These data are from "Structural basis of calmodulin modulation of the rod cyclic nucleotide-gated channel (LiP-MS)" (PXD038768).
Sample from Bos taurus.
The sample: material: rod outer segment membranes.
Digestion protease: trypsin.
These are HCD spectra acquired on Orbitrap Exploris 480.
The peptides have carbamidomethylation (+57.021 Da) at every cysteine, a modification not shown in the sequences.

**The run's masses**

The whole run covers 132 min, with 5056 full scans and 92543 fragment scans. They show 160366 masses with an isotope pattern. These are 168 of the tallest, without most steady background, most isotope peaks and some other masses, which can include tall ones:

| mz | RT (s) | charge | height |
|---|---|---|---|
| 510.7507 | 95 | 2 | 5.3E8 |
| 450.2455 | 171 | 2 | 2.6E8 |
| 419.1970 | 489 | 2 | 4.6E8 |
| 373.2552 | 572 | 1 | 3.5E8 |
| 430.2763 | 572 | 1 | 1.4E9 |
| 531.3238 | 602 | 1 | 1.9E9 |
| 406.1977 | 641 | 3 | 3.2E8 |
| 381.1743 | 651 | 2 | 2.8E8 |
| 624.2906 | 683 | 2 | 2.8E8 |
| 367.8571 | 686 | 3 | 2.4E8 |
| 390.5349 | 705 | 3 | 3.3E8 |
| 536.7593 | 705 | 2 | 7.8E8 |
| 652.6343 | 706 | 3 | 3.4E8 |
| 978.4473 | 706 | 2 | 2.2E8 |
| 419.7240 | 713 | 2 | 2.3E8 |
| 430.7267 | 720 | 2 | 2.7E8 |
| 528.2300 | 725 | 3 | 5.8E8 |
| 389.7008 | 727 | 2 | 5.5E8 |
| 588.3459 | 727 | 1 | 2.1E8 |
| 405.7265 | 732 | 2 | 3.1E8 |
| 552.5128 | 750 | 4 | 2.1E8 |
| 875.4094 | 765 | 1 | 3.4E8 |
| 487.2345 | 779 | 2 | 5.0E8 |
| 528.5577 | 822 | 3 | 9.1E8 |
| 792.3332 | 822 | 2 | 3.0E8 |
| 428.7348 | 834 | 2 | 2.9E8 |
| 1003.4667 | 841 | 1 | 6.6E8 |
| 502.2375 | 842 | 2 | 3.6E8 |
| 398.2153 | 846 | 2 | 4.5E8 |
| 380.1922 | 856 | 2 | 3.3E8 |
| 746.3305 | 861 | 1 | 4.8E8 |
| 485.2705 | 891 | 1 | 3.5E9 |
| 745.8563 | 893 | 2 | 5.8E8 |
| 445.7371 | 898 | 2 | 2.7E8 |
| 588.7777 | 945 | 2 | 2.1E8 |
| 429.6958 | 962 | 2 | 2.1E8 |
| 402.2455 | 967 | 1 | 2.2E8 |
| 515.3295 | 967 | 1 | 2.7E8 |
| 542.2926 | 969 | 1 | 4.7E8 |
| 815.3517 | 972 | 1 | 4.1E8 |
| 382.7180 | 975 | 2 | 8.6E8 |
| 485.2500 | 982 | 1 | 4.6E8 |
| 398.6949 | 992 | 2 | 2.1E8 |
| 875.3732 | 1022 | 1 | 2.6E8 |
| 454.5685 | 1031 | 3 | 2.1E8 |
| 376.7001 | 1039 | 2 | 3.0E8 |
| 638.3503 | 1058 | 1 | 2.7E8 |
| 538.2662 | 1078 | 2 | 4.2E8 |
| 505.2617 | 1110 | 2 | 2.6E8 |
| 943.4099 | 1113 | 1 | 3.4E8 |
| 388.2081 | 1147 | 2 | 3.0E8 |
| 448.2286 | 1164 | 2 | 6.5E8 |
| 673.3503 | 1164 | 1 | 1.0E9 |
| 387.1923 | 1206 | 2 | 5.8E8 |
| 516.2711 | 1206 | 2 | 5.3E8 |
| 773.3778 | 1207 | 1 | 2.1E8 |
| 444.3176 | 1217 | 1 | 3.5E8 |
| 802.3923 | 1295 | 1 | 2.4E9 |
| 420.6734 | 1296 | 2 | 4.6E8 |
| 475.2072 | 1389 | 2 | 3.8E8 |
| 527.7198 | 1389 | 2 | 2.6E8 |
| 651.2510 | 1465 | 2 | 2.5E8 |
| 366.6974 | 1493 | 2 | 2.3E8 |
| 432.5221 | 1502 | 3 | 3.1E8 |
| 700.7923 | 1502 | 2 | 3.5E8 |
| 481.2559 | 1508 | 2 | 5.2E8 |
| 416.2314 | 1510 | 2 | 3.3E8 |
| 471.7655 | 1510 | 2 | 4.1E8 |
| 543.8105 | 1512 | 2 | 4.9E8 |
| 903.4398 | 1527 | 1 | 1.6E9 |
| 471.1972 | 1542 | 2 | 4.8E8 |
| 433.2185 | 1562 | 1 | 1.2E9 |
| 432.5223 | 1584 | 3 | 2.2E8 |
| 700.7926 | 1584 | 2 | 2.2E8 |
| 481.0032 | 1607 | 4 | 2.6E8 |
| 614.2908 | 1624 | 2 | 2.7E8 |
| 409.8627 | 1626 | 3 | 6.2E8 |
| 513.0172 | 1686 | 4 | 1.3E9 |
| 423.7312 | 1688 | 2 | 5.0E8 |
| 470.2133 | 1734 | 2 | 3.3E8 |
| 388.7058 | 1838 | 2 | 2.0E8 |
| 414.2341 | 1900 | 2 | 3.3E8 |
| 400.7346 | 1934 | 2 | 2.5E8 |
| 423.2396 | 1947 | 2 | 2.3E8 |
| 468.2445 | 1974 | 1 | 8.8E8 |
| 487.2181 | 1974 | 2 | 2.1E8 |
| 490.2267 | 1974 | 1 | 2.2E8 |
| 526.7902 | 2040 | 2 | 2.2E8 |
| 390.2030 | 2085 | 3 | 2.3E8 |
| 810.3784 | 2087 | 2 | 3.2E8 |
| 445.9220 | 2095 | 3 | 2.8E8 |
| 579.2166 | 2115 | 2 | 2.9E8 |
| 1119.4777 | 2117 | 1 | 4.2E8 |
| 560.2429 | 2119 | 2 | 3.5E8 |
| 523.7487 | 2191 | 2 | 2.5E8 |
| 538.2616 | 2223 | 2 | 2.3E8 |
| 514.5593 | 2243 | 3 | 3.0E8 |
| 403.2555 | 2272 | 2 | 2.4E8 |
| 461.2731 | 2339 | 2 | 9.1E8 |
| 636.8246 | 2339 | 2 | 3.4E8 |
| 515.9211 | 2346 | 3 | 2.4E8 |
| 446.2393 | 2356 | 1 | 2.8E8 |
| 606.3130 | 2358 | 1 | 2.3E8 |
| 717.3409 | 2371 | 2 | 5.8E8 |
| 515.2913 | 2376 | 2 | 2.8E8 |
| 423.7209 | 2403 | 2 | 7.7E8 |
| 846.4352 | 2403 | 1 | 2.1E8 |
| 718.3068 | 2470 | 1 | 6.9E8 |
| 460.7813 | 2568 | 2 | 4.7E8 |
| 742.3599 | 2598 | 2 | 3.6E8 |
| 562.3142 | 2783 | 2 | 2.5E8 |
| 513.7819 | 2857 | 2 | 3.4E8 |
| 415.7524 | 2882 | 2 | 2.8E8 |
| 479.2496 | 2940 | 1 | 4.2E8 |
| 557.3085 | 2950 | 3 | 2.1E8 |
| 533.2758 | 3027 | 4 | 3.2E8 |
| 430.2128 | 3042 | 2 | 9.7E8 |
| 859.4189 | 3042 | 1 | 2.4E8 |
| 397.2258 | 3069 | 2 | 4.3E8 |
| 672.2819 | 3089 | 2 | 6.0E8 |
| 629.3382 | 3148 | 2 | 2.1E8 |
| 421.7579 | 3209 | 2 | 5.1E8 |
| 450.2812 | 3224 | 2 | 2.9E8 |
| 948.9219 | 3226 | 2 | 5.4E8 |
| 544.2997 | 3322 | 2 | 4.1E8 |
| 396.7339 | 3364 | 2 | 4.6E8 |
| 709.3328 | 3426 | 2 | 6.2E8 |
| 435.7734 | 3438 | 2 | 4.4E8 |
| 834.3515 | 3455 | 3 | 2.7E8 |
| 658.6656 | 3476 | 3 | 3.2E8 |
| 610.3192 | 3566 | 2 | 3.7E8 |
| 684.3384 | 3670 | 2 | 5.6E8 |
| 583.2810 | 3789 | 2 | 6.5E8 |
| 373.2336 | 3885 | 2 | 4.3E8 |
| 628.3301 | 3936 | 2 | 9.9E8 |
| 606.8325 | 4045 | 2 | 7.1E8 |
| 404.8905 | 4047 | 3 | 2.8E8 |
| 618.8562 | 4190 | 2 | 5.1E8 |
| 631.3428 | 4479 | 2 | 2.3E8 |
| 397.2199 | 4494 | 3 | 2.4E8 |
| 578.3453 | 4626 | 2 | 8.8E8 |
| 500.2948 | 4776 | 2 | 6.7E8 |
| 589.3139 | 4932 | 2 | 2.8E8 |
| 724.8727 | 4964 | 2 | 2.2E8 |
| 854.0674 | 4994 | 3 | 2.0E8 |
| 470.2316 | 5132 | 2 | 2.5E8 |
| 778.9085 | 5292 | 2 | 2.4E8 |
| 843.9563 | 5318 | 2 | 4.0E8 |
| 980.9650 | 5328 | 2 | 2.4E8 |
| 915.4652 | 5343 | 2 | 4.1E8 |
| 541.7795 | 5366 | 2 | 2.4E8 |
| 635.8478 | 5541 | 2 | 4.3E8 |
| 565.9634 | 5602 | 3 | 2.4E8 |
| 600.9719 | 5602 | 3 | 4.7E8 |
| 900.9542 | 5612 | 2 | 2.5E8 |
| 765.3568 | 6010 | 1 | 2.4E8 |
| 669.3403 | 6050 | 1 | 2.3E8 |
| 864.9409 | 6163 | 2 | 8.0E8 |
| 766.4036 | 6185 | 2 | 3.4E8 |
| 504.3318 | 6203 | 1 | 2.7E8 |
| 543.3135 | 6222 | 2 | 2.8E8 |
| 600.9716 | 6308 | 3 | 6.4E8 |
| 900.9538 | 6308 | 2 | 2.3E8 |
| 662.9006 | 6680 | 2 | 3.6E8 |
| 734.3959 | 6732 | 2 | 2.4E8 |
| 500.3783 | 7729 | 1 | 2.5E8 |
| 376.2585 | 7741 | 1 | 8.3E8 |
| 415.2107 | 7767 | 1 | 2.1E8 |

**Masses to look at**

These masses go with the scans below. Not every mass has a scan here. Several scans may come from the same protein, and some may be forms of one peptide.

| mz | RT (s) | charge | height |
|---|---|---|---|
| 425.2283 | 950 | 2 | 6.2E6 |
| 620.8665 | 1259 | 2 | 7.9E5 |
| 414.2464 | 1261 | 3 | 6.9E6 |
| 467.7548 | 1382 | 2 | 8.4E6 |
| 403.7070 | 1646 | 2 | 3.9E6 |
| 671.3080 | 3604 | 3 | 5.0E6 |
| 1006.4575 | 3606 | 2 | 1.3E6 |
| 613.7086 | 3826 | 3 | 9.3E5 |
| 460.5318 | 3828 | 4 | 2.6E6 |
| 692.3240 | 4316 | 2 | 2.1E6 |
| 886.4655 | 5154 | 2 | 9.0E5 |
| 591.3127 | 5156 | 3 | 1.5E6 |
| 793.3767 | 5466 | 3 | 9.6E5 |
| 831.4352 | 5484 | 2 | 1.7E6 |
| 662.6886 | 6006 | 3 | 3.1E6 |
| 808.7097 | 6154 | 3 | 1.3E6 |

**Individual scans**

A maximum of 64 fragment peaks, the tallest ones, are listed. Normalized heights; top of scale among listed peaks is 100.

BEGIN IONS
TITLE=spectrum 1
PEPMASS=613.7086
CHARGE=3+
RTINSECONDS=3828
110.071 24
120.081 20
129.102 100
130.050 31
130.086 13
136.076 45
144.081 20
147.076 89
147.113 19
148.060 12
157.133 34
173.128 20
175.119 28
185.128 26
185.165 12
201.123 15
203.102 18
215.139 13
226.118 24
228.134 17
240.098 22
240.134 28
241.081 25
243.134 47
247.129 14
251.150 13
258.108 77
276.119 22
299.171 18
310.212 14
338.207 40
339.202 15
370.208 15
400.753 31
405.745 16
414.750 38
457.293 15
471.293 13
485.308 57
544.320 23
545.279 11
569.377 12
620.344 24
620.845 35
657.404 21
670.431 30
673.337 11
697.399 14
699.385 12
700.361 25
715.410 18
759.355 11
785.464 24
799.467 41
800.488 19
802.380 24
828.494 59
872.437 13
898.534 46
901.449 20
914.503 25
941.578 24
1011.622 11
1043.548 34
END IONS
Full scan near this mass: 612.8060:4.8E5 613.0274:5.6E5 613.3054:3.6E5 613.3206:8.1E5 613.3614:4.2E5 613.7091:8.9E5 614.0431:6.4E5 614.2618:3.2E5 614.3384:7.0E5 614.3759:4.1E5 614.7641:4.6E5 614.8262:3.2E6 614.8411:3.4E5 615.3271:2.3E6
Candidate: KRESLTLIVEGKPQIK (fairly confident)
Protein: CD166 antigen (ALCAM, Q9BH13)
What each peak is: 129.102: y1-H2O, 828.494: b7, 485.308: y4, 898.534: y8, 799.467: y7, 414.750: b7²⁺, 670.431: y6, 941.578: b8, 147.113: y1, 715.410: b6, 299.171: b5-NH3²⁺, 405.745: b7-H2O²⁺, 339.202: internal-PQI, 697.399: b6-H2O, 130.086: y1-NH3, 471.293: b8²⁺, 1011.622: y9

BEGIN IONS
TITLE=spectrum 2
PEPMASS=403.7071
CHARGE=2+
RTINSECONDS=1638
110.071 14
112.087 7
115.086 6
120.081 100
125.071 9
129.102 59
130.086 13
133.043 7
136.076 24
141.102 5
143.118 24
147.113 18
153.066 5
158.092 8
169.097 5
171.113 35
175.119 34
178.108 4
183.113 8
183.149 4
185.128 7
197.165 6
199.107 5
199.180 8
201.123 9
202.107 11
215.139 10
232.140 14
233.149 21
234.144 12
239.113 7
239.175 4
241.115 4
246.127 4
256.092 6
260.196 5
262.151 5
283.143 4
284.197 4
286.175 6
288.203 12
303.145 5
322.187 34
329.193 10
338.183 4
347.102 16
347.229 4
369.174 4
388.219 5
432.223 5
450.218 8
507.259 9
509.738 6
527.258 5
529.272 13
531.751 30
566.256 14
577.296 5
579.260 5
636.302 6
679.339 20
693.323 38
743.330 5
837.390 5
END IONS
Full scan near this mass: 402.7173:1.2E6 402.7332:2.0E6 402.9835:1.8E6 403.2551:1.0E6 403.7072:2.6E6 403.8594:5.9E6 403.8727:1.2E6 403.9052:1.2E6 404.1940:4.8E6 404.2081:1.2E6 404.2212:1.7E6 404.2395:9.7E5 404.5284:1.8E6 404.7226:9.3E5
Candidate: LGECISK (confident)
Protein: CD166 antigen (ALCAM, Q9BH13)
What each peak is: 129.102: y1-H2O, 693.323: y6, 171.113: b2, 143.118: a2, 147.113: y1, 130.086: y1-NH3, 234.144: y2, 507.259: y4, 133.043: Imm-C(cam), 636.302: y5, 347.229: y3

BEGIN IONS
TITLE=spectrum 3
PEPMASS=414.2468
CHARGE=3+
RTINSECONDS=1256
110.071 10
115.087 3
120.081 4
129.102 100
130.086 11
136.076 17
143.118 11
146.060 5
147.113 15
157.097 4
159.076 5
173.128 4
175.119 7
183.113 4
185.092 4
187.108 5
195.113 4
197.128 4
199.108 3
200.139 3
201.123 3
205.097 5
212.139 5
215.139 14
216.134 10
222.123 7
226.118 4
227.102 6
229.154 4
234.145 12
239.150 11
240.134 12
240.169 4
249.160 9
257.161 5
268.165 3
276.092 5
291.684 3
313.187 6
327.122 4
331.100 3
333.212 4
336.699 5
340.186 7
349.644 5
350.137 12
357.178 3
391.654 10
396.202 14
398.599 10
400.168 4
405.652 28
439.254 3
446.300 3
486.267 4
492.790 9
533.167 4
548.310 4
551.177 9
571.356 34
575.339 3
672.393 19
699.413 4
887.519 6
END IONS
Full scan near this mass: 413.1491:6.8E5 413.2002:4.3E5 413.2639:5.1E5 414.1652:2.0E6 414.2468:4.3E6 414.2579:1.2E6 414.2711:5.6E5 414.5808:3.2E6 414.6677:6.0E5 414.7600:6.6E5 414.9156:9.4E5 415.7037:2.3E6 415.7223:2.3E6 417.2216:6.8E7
Candidate: KQPSKPEIVSK (confident)
Protein: CD166 antigen (ALCAM, Q9BH13)
What each peak is: 129.102: y1-H2O, 672.393: y6, 147.113: y1, 215.139: y4-NH3²⁺, 234.145: y2, 240.134: b2-NH3, 130.086: y1-NH3, 239.150: b2-H2O, 216.134: y2-H2O, 492.790: y9²⁺, 340.186: internal-PEI, 887.519: y8, 313.187: internal-PSK, 336.699: y6²⁺, 257.161: b2, 333.212: y3, 120.081: b2-H2O²⁺, 548.310: y10-NH3²⁺, 439.254: internal-PEIV, 446.300: y4, 575.339: y5

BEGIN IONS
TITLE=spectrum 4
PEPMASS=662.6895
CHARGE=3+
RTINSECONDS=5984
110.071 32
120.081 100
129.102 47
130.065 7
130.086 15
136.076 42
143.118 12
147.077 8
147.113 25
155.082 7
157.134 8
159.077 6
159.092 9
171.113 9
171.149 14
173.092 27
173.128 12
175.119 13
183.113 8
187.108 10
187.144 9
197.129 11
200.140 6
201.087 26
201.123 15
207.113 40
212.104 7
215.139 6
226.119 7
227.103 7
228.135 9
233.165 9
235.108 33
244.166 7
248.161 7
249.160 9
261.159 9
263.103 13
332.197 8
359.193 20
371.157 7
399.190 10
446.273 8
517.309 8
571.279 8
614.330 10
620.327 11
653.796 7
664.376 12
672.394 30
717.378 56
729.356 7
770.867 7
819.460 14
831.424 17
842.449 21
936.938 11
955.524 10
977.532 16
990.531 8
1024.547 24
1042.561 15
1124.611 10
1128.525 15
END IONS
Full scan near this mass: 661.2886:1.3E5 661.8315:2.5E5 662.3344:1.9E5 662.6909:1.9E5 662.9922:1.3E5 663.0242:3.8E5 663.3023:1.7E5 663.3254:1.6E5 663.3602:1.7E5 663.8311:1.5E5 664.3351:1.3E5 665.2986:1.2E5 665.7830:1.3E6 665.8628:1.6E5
Candidate: ITVHYLDLSLNPSGEVTK (confident)
Protein: CD166 antigen (ALCAM, Q9BH13)
What each peak is: 717.378: y7, 129.102: y1-H2O, 136.076: Imm-Y, 110.071: Imm-H, 147.113: y1, 1024.547: b9-H2O, 842.449: b7, 359.193: y7²⁺, 831.424: y8, 130.086: y1-NH3, 1042.561: b9, 620.327: y6, 197.129: b2-H2O, 955.524: b8, 614.330: b5, 187.144: a2, 248.161: y2, 371.157: internal-PSGE, 215.139: b2

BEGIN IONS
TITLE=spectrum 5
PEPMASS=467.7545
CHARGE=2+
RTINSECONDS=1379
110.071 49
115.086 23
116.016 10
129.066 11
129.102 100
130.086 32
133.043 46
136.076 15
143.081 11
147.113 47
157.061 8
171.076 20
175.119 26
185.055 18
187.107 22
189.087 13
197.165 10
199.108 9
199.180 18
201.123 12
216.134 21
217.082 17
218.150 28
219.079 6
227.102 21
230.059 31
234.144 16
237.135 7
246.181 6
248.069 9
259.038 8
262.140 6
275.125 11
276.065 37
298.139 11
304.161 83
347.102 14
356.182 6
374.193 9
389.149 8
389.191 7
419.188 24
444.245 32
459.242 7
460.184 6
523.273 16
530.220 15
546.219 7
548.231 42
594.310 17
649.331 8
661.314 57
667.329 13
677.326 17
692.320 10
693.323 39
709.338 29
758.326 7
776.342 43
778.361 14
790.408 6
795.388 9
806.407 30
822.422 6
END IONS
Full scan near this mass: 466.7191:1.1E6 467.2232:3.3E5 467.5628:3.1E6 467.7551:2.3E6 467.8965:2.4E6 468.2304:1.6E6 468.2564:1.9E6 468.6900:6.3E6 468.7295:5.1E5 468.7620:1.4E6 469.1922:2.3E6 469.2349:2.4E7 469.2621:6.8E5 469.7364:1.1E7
Relative to scan 2, the neutral mass is about 128.09 Da heavier. Recurring here: scan 2's y1, y2 and y6.
Candidate: KLGECISK (fairly confident)
Protein: CD166 antigen (ALCAM, Q9BH13)
What each peak is: 129.102: y1-H2O, 147.113: y1, 133.043: Imm-C(cam), 693.323: y6, 130.086: y1-NH3, 806.407: y7, 216.134: y2-H2O, 234.144: y2, 459.242: parent-NH3²⁺
Likely interfering peptide: CDLEDER (2+, m/z 468.69): 175.119: y1, 276.065: b2, 304.161: y2, 389.149: b3, 419.188: y3, 548.231: y4, 661.314: y5, 776.342: y6

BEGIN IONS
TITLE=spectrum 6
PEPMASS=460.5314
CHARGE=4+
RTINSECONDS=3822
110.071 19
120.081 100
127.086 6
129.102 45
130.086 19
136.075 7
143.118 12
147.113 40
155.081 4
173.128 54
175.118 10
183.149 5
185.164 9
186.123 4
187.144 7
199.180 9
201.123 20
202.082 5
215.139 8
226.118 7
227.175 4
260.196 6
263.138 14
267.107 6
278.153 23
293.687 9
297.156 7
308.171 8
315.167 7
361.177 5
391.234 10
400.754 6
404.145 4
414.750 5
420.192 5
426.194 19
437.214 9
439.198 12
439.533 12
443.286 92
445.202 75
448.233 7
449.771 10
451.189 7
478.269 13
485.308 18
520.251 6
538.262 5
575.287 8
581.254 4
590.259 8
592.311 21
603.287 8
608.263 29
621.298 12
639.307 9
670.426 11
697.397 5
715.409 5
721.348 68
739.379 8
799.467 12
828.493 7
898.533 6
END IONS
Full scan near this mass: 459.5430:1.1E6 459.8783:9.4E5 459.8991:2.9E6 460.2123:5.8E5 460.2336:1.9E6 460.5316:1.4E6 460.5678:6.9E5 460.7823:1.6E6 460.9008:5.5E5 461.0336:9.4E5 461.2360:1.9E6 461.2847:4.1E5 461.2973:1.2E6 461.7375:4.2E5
Same neutral mass as scan 1, at another charge and at about the same time. Shared peaks include that scan's b6, b7, b7²⁺, y1, y4, y6, y7 and y8.
Candidate: KRESLTLIVEGKPQIK (confident)
Protein: CD166 antigen (ALCAM, Q9BH13)
What each peak is: 129.102: y1-H2O, 147.113: y1, 130.086: y1-NH3, 485.308: y4, 799.467: y7, 670.426: y6, 391.234: y7-H2O²⁺, 449.771: y8²⁺, 828.493: b7, 260.196: y2, 898.533: y8, 715.409: b6, 414.750: b7²⁺, 697.397: b6-H2O

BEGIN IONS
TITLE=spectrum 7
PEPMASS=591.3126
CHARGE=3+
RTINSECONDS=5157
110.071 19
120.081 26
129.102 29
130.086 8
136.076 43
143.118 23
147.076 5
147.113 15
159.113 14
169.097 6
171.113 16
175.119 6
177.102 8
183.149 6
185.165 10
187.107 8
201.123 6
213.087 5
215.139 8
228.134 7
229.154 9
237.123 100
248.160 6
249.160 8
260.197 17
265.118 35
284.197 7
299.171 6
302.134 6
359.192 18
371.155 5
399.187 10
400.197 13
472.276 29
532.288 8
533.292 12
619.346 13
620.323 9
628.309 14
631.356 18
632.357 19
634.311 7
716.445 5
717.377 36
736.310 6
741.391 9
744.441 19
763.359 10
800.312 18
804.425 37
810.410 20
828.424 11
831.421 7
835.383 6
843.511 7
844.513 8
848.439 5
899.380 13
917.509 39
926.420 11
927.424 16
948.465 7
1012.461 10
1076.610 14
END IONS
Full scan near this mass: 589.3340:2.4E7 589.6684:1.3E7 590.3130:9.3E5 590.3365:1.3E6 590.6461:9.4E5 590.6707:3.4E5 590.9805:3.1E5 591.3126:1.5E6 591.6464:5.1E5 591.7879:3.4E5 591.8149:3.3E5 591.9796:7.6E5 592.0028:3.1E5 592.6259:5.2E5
Compared with scan 4, the neutral mass is about 214.13 Da lighter. Shared peaks include scan 4's y1, y2, y6, y7, y7²⁺ and y8. Moved by the same mass: scan 4's b5 to 400.197 (b3 here), b7 to 628.309 (b5 here), b8 to 741.391 (b6 here), b9 to 828.424 (b7 here).
Candidate: VHYLDLSLNPSGEVTK (confident)
Protein: CD166 antigen (ALCAM, Q9BH13)
What each peak is: 136.076: Imm-Y, 717.377: y7, 129.102: y1-H2O, 810.410: b7-H2O, 110.071: Imm-H, 359.192: y7²⁺, 147.113: y1, 628.309: b5, 400.197: b3, 533.292: y5, 828.424: b7, 620.323: y6, 741.391: b6, 130.086: y1-NH3, 831.421: y8, 248.160: y2, 371.155: internal-PSGE

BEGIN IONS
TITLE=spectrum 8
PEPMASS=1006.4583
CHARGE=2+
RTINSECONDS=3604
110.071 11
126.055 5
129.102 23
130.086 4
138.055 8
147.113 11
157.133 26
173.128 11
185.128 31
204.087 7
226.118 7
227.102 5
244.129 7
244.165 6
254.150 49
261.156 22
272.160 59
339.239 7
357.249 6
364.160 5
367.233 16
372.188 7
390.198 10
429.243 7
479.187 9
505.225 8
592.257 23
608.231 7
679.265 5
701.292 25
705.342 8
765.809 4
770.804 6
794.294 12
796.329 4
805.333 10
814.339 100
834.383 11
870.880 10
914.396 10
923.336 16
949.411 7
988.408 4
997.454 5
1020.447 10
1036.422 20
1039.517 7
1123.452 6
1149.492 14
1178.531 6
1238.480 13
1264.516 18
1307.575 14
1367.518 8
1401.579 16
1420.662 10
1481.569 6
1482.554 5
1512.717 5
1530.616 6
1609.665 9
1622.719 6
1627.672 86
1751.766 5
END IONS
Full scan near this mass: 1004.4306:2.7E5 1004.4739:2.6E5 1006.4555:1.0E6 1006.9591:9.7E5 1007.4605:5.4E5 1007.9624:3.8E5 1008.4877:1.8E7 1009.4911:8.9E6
Candidate: AISIPEHDEADEISDENK (confident)
Protein: CD166 antigen (ALCAM, Q9BH13)
What each peak is: 814.339: y14²⁺, 1627.672: y14, 272.160: b3, 254.150: b3-H2O, 185.128: b2, 157.133: a2, 701.292: y12²⁺, 592.257: y5, 129.102: y1-H2O, 261.156: y2, 1264.516: y11, 367.233: b4-H2O, 1401.579: y12, 1307.575: b12, 1149.492: y10, 147.113: y1, 834.383: y7, 110.071: Imm-H, 805.333: y14-H2O²⁺, 870.880: y15²⁺, 1020.447: y9, 914.396: y16²⁺, 1420.662: b13, 390.198: y3, 479.187: internal-PEHD, 1609.665: y14-H2O, 505.225: y4, 705.342: y6, 372.188: y3-H2O, 608.231: internal-PEHDE, 949.411: y8, 244.129: y2-NH3, 1530.616: y13, 1178.531: b11, 244.165: a3, 1622.719: b15, 679.265: internal-PEHDEA, 227.102: internal-PE, 1751.766: b16, 364.160: internal-PEH, 997.454: parent-H2O²⁺, 765.809: y13²⁺, 130.086: y1-NH3

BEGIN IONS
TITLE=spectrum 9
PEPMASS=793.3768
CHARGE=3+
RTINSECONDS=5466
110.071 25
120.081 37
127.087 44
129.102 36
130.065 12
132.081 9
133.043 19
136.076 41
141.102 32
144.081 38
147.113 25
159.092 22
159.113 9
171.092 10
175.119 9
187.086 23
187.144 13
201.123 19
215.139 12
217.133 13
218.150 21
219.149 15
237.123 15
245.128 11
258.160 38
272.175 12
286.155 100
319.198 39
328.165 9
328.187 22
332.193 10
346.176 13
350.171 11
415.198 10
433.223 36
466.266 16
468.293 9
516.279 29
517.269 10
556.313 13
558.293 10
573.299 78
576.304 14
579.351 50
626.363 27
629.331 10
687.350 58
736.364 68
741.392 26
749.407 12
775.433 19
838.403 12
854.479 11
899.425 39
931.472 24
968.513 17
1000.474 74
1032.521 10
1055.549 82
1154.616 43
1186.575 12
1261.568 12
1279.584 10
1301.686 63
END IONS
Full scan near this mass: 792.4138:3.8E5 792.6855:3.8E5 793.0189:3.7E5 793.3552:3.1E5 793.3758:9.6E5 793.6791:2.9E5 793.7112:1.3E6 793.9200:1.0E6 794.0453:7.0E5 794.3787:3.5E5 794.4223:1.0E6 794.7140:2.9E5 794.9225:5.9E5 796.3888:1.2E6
Candidate: KADIQMPFTCSVTYYGPSGQK (confident)
Protein: CD166 antigen (ALCAM, Q9BH13)
What each peak is: 573.299: y6, 1000.474: y9, 736.364: y7, 687.350: b6, 136.076: Imm-Y, 899.425: y8, 120.081: Imm-F, 129.102: y1-H2O, 516.279: y5, 147.113: y1, 931.472: b8, 133.043: Imm-C(cam), 556.313: b5, 346.176: internal-PFT, 1261.568: b11-H2O, 1186.575: y11, 1279.584: b11, 332.193: y3, 1032.521: b9, 328.165: internal-PFT-H2O

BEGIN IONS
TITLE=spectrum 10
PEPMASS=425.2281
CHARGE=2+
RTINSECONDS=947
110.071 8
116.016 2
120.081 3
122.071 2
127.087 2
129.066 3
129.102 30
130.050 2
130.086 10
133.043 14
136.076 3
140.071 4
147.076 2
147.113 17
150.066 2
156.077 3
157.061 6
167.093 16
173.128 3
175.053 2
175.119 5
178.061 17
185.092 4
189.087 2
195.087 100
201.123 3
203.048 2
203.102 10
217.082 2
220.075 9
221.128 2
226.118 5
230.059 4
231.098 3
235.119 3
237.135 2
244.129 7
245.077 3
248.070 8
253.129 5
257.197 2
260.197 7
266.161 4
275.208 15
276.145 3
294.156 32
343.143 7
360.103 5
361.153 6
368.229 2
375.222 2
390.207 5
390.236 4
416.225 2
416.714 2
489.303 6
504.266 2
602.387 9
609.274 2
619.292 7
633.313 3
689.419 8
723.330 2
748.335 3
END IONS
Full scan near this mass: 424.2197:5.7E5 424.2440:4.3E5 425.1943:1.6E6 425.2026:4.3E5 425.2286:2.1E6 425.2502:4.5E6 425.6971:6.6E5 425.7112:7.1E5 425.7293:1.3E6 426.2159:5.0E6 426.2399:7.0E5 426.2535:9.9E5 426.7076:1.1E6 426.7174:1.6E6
Candidate: CSLVDKK (confident)
Protein: CD166 antigen (ALCAM, Q9BH13)
What each peak is: 129.102: y1-H2O, 147.113: y1, 275.208: y2, 133.043: a1, 130.086: y1-NH3, 220.075: a2, 602.387: y5, 248.070: b2, 689.419: y6, 343.143: b3-H2O, 489.303: y4, 361.153: b3, 230.059: b2-H2O, 390.236: y3, 416.225: parent-H2O²⁺, 257.197: y2-H2O, 416.714: parent-NH3²⁺

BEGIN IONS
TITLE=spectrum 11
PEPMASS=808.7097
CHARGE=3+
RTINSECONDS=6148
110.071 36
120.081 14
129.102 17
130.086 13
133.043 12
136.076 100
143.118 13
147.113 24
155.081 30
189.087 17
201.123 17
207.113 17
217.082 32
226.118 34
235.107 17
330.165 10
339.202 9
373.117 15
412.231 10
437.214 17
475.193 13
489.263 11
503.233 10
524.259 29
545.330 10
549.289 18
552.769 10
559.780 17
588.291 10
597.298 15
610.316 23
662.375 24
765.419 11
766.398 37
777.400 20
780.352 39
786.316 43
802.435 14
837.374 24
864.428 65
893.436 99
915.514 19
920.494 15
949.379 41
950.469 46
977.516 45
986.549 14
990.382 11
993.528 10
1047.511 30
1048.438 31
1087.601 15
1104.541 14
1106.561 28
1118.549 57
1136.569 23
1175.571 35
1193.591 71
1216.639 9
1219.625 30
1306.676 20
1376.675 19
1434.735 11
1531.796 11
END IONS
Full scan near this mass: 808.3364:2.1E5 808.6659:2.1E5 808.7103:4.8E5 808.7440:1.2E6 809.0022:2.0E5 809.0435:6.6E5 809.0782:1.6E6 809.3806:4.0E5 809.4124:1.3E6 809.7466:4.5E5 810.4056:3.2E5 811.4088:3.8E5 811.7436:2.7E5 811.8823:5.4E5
Candidate: HYQDAGNYVCETALQEVEGLK (confident)
Protein: CD166 antigen (ALCAM, Q9BH13)
What each peak is: 136.076: Imm-Y, 786.316: b7, 949.379: b8, 110.071: Imm-H, 1048.438: b9, 147.113: y1, 1376.675: y12, 915.514: y8, 129.102: y1-H2O, 1087.601: y10, 802.435: y7, 986.549: y9, 475.193: b8²⁺, 130.086: y1-NH3, 133.043: Imm-C(cam), 545.330: y5, 1216.639: y11

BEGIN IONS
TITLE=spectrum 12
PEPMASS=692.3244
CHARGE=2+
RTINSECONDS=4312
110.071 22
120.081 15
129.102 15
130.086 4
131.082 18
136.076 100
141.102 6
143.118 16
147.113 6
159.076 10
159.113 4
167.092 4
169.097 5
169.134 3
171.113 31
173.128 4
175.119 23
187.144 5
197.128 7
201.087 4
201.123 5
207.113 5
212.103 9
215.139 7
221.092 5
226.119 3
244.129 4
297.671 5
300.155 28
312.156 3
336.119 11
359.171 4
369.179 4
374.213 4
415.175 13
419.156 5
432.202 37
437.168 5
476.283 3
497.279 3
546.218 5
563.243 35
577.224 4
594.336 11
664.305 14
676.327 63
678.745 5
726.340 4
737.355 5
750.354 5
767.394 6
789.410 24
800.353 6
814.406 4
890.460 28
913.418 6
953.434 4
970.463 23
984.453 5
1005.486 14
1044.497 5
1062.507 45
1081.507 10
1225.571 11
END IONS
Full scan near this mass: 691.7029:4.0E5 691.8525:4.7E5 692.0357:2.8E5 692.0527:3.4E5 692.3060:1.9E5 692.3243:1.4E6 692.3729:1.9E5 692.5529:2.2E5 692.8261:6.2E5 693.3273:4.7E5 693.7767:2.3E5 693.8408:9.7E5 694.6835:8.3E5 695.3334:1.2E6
Candidate: SAYGDTIIMPCR (confident)
Protein: CD166 antigen (ALCAM, Q9BH13)
What each peak is: 136.076: Imm-Y, 676.327: y5, 1062.507: y9, 432.202: y3, 563.243: y4, 890.460: y7, 789.410: y6, 175.119: y1, 131.082: a2, 1005.486: y8, 415.175: y3-NH3, 336.119: internal-YGD, 1225.571: y10, 159.076: b2, 215.139: internal-TI, 197.128: internal-TI-H2O, 187.144: internal-TI-CO, 437.168: internal-YGDT, 1044.497: y9-H2O, 546.218: y4-NH3, 221.092: internal-YG, 577.224: b6-H2O

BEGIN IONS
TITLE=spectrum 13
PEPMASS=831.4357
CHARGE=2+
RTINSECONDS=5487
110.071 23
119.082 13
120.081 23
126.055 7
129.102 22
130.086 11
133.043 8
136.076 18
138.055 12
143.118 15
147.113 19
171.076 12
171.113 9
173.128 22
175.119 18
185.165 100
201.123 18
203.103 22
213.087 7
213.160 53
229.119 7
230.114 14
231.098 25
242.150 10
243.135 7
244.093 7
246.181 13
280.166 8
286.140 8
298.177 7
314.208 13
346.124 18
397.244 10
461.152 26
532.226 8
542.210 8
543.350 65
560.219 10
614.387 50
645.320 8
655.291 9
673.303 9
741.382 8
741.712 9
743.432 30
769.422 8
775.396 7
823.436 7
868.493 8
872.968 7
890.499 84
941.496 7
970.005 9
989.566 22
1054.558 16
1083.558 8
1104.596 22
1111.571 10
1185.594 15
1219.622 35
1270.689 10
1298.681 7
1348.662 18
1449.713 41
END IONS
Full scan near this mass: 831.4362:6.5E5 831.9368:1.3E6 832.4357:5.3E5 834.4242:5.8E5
Candidate: LVTEDDVFEAPTVVK (confident)
Protein: CD166 antigen (ALCAM, Q9BH13)
What each peak is: 185.165: a2, 890.499: y8, 543.350: y5, 213.160: b2, 614.387: y6, 1449.713: y13, 1219.622: y11, 743.432: y7, 461.152: internal-TEDD, 231.098: internal-TE, 120.081: Imm-F, 129.102: y1-H2O, 173.128: internal-VT-CO, 989.566: y9, 203.103: internal-TE-CO, 1104.596: y10, 147.113: y1, 201.123: internal-VT, 1348.662: y12, 346.124: internal-TED, 314.208: b3, 246.181: y2, 130.086: y1-NH3, 397.244: internal-PTVV, 673.303: b6, 655.291: b6-H2O, 280.166: internal-PTV-H2O, 298.177: internal-PTV, 213.087: internal-TE-H2O

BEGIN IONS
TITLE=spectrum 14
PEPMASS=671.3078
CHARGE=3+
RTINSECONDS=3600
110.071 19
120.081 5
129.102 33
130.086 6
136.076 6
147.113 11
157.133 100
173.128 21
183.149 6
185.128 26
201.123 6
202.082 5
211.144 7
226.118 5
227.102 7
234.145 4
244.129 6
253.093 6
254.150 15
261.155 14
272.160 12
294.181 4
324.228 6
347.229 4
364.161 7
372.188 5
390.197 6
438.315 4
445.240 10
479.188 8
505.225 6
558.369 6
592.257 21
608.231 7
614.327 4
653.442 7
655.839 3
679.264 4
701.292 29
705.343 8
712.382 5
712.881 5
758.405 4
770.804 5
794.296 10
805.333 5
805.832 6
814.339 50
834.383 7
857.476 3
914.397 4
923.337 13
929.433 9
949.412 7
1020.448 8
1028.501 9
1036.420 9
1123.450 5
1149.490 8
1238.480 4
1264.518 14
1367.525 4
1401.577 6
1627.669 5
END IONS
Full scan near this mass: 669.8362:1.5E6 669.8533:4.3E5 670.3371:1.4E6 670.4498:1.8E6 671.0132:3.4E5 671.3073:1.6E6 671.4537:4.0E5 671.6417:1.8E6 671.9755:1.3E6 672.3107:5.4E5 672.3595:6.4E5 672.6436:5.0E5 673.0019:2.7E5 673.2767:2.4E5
Same neutral mass as scan 8, in a different charge state and at about the same time. The peaks in common include scan 8's y9, y10, y11, y12, y12²⁺, y14, y14²⁺ and y16²⁺.
Candidate: AISIPEHDEADEISDENK (confident)
Protein: CD166 antigen (ALCAM, Q9BH13)
What each peak is: 157.133: a2, 814.339: y14²⁺, 129.102: y1-H2O, 701.292: y12²⁺, 185.128: b2, 592.257: y5, 173.128: internal-IS-CO, 110.071: Imm-H, 254.150: b3-H2O, 1264.518: y11, 261.155: y2, 272.160: b3, 147.113: y1, 1149.490: y10, 705.343: y6, 479.188: internal-PEHD, 1020.448: y9, 834.383: y7, 227.102: internal-PE, 364.161: internal-PEH, 608.231: internal-PEHDE, 211.144: internal-IP, 949.412: y8, 183.149: internal-IP-CO, 390.197: y3, 805.832: y14-NH3²⁺, 1401.577: y12, 253.093: internal-HD, 244.129: y2-NH3, 130.086: y1-NH3, 201.123: internal-IS, 505.225: y4, 372.188: y3-H2O, 805.333: y14-H2O²⁺, 1627.669: y14, 679.264: internal-PEHDEA, 914.397: y16²⁺

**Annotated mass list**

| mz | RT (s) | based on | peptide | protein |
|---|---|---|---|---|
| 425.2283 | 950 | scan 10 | CSLVDKK | ALCAM |
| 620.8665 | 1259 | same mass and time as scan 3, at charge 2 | KQPSKPEIVSK | ALCAM |
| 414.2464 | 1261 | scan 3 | KQPSKPEIVSK | ALCAM |
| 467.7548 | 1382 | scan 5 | KLGECISK | ALCAM |
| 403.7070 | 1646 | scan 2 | LGECISK | ALCAM |
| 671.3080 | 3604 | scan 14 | AISIPEHDEADEISDENK | ALCAM |
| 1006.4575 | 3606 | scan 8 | AISIPEHDEADEISDENK | ALCAM |
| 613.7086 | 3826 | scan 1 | KRESLTLIVEGKPQIK | ALCAM |
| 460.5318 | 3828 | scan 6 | KRESLTLIVEGKPQIK | ALCAM |
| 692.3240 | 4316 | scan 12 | SAYGDTIIMPCR | ALCAM |
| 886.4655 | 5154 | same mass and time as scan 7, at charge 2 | VHYLDLSLNPSGEVTK | ALCAM |
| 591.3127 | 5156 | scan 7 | VHYLDLSLNPSGEVTK | ALCAM |
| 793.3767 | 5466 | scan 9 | KADIQMPFTCSVTYYGPSGQK | ALCAM |
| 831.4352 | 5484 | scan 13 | LVTEDDVFEAPTVVK | ALCAM |
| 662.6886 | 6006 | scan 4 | ITVHYLDLSLNPSGEVTK | ALCAM |
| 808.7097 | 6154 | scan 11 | HYQDAGNYVCETALQEVEGLK | ALCAM |

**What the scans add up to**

- Scans 1, 2, 3, 4, 5, 6, 7, 8, 9, 10, 11, 12, 13 and 14: 12 peptides of CD166 antigen (ALCAM, Q9BH13). These scans cover residues 33-44, 115-129, 132-142, 153-160, 211-231, 313-319, 327-344, 383-419 and 502-519 of its 583 residues.